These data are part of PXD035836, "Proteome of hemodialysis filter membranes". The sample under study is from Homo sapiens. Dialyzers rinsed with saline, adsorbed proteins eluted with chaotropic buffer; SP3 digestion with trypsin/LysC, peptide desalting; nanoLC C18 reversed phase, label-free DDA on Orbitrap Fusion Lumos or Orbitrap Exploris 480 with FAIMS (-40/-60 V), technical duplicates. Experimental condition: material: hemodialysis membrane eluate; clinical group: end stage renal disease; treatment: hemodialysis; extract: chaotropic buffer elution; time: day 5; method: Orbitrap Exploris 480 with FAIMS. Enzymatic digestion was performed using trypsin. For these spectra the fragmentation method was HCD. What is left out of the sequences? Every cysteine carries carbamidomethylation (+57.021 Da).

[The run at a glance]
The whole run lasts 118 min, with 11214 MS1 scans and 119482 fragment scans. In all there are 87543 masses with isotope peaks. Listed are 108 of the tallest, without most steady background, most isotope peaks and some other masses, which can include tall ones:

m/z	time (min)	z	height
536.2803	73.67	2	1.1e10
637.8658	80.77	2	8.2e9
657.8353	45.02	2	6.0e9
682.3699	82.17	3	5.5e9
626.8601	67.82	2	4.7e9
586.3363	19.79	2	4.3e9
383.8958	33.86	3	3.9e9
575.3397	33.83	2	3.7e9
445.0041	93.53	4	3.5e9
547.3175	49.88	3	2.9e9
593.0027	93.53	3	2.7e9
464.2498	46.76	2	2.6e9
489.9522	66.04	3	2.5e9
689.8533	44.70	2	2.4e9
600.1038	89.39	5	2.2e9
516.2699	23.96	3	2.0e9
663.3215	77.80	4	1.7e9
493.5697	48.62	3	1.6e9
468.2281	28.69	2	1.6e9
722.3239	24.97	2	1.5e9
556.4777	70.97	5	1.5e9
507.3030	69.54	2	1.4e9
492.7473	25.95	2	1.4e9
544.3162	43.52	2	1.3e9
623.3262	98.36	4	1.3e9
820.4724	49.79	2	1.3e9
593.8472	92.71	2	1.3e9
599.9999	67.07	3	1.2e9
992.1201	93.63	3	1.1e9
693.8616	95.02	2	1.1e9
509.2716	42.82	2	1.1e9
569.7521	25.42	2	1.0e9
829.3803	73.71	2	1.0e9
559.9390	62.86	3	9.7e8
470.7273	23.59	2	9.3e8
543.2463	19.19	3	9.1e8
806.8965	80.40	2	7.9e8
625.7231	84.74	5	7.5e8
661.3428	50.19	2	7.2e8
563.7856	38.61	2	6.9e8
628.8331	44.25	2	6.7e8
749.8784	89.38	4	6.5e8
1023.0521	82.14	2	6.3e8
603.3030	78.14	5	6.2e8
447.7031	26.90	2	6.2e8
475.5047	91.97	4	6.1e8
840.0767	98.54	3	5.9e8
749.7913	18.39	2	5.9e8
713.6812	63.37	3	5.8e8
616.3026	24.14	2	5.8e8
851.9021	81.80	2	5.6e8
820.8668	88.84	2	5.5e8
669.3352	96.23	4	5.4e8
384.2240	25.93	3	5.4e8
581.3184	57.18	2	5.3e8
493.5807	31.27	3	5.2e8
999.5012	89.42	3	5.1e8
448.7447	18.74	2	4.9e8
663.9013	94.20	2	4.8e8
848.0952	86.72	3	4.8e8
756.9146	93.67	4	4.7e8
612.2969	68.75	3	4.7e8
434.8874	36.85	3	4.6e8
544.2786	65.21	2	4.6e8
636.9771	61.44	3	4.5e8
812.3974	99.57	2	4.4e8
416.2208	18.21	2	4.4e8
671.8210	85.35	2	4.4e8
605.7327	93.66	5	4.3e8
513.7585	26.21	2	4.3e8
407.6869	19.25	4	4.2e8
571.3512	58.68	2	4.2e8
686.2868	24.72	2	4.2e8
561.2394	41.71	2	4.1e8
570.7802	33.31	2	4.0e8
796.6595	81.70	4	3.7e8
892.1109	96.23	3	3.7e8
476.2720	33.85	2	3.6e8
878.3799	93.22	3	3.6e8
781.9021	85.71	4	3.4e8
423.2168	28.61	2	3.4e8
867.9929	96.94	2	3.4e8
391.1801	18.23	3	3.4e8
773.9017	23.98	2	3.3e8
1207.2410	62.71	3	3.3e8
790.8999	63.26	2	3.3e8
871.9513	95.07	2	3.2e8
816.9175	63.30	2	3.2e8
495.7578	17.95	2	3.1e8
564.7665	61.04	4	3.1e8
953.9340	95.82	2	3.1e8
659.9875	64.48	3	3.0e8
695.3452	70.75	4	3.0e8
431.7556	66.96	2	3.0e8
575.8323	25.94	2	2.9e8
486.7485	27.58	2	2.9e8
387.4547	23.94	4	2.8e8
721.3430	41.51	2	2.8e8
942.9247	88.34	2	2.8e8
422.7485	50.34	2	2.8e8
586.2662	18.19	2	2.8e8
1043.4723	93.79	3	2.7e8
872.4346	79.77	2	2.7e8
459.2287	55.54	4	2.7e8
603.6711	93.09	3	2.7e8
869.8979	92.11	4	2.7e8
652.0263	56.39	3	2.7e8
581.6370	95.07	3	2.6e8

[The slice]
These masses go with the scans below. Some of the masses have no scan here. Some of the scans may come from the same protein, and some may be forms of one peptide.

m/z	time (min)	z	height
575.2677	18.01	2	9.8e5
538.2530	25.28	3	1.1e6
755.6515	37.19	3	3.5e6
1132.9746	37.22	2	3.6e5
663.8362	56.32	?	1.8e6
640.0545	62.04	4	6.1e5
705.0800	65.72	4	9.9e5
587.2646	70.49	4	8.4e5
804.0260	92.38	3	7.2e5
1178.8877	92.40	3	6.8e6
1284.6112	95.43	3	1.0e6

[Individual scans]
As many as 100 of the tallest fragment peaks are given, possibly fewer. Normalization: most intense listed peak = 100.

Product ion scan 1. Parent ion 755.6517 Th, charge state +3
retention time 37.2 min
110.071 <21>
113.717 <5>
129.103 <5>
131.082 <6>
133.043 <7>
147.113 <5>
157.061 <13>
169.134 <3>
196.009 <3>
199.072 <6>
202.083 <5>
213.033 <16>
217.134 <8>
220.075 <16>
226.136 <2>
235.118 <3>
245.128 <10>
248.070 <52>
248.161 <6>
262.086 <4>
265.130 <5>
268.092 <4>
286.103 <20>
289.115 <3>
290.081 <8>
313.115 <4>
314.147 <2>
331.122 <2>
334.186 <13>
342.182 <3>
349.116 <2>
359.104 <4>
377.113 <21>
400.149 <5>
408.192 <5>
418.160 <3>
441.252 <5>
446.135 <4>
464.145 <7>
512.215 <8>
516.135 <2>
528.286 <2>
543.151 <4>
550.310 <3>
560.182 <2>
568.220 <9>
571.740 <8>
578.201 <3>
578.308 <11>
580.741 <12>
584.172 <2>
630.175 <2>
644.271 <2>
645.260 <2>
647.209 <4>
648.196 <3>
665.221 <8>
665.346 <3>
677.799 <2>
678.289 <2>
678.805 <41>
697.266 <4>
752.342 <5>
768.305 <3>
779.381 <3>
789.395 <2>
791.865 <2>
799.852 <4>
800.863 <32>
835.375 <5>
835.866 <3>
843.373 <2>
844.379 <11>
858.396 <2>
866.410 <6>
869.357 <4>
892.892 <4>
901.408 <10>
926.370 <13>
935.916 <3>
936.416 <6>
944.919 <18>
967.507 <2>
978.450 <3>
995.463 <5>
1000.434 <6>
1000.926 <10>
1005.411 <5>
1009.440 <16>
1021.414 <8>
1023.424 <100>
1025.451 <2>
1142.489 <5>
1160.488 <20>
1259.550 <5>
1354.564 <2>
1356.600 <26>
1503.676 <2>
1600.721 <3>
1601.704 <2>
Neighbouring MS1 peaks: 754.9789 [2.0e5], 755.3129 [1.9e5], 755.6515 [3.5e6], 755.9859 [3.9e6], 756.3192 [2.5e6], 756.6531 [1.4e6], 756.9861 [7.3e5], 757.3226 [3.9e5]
Call: SCESNSPFPVHPGTAECCTK
Est. probability: 99%
Explained peaks:
mz,ion
147.113,y1
248.161,y2
408.192,y3
568.220,y4
697.266,y5
768.305,y6
869.357,y7
926.370,y8
1023.424,y9
512.215,y9 2+
1160.488,y10
580.741,y10 2+
1259.550,y11
1356.600,y12
678.805,y12 2+
1503.676,y13
752.342,y13 2+
1600.721,y14
800.863,y14 2+
844.379,y15 2+
901.408,y16 2+
944.919,y17 2+
1009.440,y18 2+
248.070,b2
377.113,b3
464.145,b4
665.221,b6
129.103,y1-H2O
1005.411,y9-H2O
571.740,y10-H2O 2+
791.865,y14-H2O 2+
835.375,y15-H2O 2+
835.866,y15-NH3 2+
892.892,y16-NH3 2+
935.916,y17-H2O 2+
936.416,y17-NH3 2+
1000.434,y18-H2O 2+
1000.926,y18-NH3 2+
359.104,b3-H2O
446.135,b4-H2O
560.182,b5-H2O
647.209,b6-H2O
648.196,b6-NH3
220.075,a2
349.116,a3
202.083,int(SN)
217.134,int(PF-CO)
235.118,int(HP)
245.128,int(PF)
262.086,int(CT)
289.115,int(SNS)
290.081,int(CE)
334.186,int(PVH)
342.182,int(PFP)
418.160,int(ESNS)
441.252,int(PFPV)
578.308,int(PFPVH)
110.071,imm(H)
133.043,imm(C(cam))

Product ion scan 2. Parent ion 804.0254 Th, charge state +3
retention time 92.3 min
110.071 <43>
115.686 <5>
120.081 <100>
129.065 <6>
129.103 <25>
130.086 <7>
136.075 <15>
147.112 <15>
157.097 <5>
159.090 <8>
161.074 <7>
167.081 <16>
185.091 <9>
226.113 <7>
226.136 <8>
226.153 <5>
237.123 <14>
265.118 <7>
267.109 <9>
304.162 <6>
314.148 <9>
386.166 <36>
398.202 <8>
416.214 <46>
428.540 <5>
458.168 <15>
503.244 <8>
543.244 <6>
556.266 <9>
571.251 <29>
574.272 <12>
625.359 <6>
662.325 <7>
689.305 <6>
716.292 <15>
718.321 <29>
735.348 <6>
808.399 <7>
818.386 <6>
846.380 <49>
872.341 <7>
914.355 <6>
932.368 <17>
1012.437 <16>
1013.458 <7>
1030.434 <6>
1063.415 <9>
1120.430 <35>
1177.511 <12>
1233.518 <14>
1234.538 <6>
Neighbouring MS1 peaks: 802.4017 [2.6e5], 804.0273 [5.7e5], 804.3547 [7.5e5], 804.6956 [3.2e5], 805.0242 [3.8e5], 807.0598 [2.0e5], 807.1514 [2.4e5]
Call: CPEALFQPSFLGMESCGIHET
Est. probability: 99%
Explained peaks:
mz,ion
386.166,y3
556.266,y5
716.292,y6
932.368,y8
1063.415,y9
1120.430,y10
1233.518,y11
458.168,b4
571.251,b5
718.321,b6
846.380,b7
1177.511,b10
914.355,y8-H2O
1012.437,b9-H2O
818.386,a7
157.097,int(PS-CO)
167.081,int(PS-H2O)
185.091,int(PS)
267.109,int(HE)
110.071,imm(H)
120.081,imm(F)

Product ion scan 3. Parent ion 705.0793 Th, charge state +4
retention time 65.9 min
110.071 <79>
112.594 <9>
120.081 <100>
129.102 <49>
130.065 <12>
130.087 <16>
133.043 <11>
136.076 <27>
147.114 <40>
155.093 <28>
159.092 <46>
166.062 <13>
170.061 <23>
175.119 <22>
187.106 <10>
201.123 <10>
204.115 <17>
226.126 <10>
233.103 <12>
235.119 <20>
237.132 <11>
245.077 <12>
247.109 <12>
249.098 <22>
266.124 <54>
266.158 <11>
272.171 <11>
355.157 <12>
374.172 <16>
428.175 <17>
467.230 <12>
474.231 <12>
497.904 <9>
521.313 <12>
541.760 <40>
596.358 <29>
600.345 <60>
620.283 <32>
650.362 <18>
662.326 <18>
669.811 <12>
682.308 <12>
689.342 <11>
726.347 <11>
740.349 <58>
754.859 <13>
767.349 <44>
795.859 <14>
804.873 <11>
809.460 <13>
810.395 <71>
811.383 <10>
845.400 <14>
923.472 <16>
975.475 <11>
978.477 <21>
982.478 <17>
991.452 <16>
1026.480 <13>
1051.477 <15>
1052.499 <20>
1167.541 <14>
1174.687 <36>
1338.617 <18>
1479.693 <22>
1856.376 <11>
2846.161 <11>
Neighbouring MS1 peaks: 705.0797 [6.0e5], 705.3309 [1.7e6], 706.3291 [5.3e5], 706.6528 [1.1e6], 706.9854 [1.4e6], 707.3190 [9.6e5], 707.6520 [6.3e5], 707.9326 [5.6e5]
Call: HQPQEFPTYVE[-18.0106]PTNDEICEAFRK
Est. probability: 70%
Other contenders: HQPQEFPT[-18.0106]YVEPTNDEICEAFRK [15%]; none of these [15%]
Explained peaks (top candidate):
mz,ion
147.114,y1
521.313,y4
650.362,y5
810.395,y6
923.472,y7
1167.541,y9
1479.693,y12
740.349,y12 2+
795.859,y13 2+
845.400,y14 2+
266.124,b2
620.283,b5
767.349,b6
1338.617,b11
669.811,b11 2+
129.102,y1-H2O
130.087,y1-NH3
249.098,b2-NH3
474.231,b8-H2O 2+
245.077,int(DE)
374.172,int(EFP)
428.175,int(PTND)
110.071,imm(H)
120.081,imm(F)
133.043,imm(C(cam))
136.076,imm(Y)

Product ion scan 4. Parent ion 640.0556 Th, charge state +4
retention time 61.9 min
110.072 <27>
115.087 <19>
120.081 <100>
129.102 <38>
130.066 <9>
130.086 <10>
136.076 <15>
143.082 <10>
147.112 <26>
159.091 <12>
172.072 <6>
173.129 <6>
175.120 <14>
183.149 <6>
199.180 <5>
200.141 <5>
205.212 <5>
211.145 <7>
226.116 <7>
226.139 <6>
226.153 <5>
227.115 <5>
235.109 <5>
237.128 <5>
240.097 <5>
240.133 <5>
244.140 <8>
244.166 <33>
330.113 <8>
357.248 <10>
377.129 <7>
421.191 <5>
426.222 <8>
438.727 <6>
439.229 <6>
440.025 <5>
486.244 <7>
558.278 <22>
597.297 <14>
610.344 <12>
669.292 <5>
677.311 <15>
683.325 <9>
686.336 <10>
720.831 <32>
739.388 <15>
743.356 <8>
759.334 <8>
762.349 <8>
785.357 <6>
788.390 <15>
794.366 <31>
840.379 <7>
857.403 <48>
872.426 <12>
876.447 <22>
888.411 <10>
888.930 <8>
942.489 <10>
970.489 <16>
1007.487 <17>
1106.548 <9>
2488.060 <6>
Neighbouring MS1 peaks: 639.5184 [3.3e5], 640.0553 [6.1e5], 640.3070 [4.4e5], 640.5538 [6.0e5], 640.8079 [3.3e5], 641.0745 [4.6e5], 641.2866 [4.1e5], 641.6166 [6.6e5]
Call: SRWQQGNIFSCSVMHEALHNR
Est. probability: 99%
Explained peaks:
mz,ion
175.120,y1
426.222,y3
610.344,y5
739.388,y6
876.447,y7
438.727,y7 2+
1007.487,y8
1106.548,y9
597.297,y10 2+
677.311,y11 2+
720.831,y12 2+
794.366,y13 2+
244.140,b2
558.278,b4
686.336,b5
743.356,b6
857.403,b7
970.489,b8
785.357,y13-H2O 2+
227.115,b2-NH3
840.379,b7-NH3
942.489,a8
172.072,int(GN)
235.109,int(FS)
110.072,imm(H)
120.081,imm(F)
159.091,imm(W)
439.229,y7 2+ 13C

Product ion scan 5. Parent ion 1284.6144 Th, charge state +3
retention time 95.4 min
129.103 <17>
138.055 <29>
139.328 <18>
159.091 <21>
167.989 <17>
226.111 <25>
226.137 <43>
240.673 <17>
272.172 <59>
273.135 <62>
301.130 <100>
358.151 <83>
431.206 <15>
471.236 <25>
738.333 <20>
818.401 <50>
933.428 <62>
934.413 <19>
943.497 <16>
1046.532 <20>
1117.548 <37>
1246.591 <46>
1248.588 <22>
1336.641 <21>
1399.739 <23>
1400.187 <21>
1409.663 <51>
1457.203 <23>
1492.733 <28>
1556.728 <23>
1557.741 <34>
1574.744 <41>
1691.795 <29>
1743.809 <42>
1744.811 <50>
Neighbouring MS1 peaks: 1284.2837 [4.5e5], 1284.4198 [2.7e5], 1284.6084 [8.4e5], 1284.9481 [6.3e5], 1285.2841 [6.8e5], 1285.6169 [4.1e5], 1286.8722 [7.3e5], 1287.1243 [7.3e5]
Call: NWGLSFYADKPETTKEQLGEFYEALDCLCIPR via the M+1 peak
Est. probability: 85%
Other contenders: none of these [15%]
Explained peaks:
mz,ion
272.172,y2
818.401,y6
933.428,y7
1117.548,y9
1246.591,y10
1409.663,y11
1556.728,y12
301.130,b2
358.151,b3
471.236,b4
273.135,a2
159.091,imm(W)
1557.741,y12 13C

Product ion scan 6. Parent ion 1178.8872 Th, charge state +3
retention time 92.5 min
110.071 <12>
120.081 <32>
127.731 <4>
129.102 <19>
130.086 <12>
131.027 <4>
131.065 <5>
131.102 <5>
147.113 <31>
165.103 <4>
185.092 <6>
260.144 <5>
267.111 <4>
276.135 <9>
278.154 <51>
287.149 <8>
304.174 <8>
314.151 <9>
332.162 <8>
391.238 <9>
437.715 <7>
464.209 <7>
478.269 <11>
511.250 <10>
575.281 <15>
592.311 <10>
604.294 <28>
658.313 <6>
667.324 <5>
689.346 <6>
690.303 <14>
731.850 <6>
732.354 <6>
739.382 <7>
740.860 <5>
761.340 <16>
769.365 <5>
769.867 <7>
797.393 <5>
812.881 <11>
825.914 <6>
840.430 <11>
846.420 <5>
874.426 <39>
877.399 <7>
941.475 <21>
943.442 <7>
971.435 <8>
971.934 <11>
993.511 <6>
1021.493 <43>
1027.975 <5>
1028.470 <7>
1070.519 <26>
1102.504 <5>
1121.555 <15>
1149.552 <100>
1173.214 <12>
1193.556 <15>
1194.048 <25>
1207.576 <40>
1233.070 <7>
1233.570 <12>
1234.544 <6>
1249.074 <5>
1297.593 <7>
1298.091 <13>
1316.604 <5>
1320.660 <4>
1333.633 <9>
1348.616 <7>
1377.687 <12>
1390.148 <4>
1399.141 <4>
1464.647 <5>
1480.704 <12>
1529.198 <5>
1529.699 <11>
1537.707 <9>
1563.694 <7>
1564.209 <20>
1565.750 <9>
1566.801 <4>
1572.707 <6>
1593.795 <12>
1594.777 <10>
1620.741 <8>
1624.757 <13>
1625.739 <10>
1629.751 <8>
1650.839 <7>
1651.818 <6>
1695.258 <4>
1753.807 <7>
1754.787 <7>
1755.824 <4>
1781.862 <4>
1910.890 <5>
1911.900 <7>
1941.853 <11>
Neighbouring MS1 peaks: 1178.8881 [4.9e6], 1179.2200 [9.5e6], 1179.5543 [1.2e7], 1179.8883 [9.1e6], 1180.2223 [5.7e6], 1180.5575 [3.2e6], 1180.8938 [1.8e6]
Call: FRCPEALFQPSFLGMESCGIHETTFNSIMK
Est. probability: 99%
Explained peaks:
mz,ion
147.113,y1
278.154,y2
391.238,y3
478.269,y4
592.311,y5
739.382,y6
840.430,y7
941.475,y8
1070.519,y9
1207.576,y10
604.294,y10 2+
1320.660,y11
1377.687,y12
689.346,y12 2+
1537.707,y13
769.365,y13 2+
1624.757,y14
812.881,y14 2+
1753.807,y15
877.399,y15 2+
1941.853,y17
971.435,y17 2+
1027.975,y18 2+
1193.556,y21 2+
304.174,b2
464.209,b3
690.303,b5
761.340,b6
874.426,b7
437.715,b7 2+
1021.493,b8
511.250,b8 2+
1149.552,b9
575.281,b9 2+
1333.633,b11
667.324,b11 2+
1480.704,b12
740.860,b12 2+
1593.795,b13
797.393,b13 2+
1650.839,b14
825.914,b14 2+
1781.862,b15
1910.890,b16
1233.070,b21 2+
1297.593,b22 2+
1529.198,b26 2+
1572.707,b27 2+
129.102,y1-H2O
130.086,y1-NH3
260.144,y2-H2O
131.065,y2-NH3 2+
1249.074,y22-NH3 2+
287.149,b2-NH3
1316.604,b11-NH3
658.313,b11-H2O 2+
731.850,b12-H2O 2+
732.354,b12-NH3 2+
1563.694,b27-H2O 2+
1564.209,b27-NH3 2+
1620.741,b28-NH3 2+
1121.555,a9
1173.214,parent-NH3 3+
185.092,int(PS)
267.111,int(HE)
276.135,int(FQ)
314.151,int(PSF-H2O)
332.162,int(PSF)
110.071,imm(H)
120.081,imm(F)
769.867,y13 2+ 13C
971.934,y17 2+ 13C
1028.470,y18 2+ 13C
1194.048,y21 2+ 13C
1233.570,b21 2+ 13C
1298.091,b22 2+ 13C
1529.699,b26 2+ 13C
1911.900,b16 13C

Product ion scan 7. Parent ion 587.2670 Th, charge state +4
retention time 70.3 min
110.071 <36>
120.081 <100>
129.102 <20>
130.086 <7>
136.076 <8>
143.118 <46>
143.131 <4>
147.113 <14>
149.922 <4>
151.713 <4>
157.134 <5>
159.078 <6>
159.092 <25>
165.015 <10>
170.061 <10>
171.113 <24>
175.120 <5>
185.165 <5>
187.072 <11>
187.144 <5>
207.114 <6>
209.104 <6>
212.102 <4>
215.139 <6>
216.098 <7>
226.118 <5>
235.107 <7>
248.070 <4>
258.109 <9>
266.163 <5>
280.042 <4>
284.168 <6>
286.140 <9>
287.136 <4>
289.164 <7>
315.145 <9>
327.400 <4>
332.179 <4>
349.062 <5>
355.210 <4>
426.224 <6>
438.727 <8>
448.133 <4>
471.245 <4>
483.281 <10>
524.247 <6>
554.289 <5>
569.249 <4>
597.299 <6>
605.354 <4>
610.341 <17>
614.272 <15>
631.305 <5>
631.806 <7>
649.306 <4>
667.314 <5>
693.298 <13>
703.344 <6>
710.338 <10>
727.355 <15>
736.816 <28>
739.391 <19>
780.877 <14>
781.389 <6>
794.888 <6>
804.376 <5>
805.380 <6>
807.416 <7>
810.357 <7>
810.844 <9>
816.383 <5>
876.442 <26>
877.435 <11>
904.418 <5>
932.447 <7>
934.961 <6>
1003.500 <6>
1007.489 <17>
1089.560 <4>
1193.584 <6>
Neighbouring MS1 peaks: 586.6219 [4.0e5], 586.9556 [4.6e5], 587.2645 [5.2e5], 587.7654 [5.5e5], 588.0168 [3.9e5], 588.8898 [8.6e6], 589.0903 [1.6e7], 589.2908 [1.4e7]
Call: no peptide assigned

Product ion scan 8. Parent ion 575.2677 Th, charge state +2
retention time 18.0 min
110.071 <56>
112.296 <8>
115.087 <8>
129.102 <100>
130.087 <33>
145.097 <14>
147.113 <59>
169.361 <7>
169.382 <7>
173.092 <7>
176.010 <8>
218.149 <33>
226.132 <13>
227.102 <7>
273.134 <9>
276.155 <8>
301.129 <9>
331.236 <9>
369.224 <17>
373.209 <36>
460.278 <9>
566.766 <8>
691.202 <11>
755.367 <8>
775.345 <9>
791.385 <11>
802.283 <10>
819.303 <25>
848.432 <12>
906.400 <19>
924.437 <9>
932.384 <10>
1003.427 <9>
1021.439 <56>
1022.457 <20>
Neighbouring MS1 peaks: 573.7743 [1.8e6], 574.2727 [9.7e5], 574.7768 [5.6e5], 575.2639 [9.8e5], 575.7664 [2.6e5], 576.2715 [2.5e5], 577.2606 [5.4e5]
Call: KDDTDDEIAK
Est. probability: 99%
Explained peaks:
mz,ion
147.113,y1
218.149,y2
331.236,y3
460.278,y4
791.385,y7
906.400,y8
1021.439,y9
819.303,b7
932.384,b8
1003.427,b9
129.102,y1-H2O
130.087,y1-NH3
227.102,b2-NH3
802.283,b7-NH3

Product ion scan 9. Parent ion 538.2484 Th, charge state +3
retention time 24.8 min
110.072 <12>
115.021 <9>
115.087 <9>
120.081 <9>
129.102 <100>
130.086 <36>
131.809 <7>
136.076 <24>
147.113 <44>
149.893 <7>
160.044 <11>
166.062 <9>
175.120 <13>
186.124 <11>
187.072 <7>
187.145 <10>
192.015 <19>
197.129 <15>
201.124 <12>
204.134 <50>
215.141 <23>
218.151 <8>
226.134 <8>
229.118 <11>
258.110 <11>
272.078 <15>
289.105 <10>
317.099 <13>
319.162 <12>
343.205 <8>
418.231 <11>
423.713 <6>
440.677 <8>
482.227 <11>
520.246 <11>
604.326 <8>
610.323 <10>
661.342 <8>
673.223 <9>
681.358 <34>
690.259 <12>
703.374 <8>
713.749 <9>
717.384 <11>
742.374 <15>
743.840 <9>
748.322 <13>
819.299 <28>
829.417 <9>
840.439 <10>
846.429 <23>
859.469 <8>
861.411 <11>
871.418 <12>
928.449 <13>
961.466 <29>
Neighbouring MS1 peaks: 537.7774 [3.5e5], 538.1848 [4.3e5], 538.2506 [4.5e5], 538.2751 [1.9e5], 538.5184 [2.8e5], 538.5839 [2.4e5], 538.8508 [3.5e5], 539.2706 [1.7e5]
Relative to scan 8, this peptide measures about 463.20 Da heavier. Recurring here: scan 8's b7 and y1. Shifted by that mass: that scan's y2 to 681.358 (y6 here).
Call: KDDTDDEIAKYDGK
Est. probability: 99%
Explained peaks:
mz,ion
147.113,y1
204.134,y2
319.162,y3
482.227,y4
610.323,y5
681.358,y6
690.259,b6
819.299,b7
129.102,y1-H2O
130.086,y1-NH3
186.124,y2-H2O
673.223,b6-NH3
136.076,imm(Y)

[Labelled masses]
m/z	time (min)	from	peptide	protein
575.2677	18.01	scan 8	KDDTDDEIAK	CANX
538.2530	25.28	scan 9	KDDTDDEIAKYDGK	CANX
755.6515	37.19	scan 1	SCESNSPFPVHPGTAECCTK	GC
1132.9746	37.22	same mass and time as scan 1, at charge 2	SCESNSPFPVHPGTAECCTK	GC
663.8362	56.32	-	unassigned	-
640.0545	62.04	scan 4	SRWQQGNIFSCSVMHEALHNR	IGHG3
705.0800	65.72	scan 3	HQPQEFPTYVE[-18.0106]PTNDEICEAFRK (site uncertain)	GC
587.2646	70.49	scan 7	unassigned	-
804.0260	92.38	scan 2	CPEALFQPSFLGMESCGIHET	ACTB (or a close relative)
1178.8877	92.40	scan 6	FRCPEALFQPSFLGMESCGIHETTFNSIMK	ACTB (or a close relative)
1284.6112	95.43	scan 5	NWGLSFYADKPETTKEQLGEFYEALDCLCIPR via the M+1 peak	ORM2

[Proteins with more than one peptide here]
- Scans 1 and 3: 2 peptides of Vitamin D-binding protein (GC, P02774). These scans cover residues 95-114 and 128-150 of its 474 residues.
- Scans 2 and 6: 2 peptides of Actin, cytoplasmic 1 (ACTB, P60709). These scans cover residues 255-284 of its 375 residues. Each could also come from a close relative.
- Scans 8 and 9: 2 peptides of Calnexin (CANX, P27824). These scans cover residues 90-103 of its 592 residues.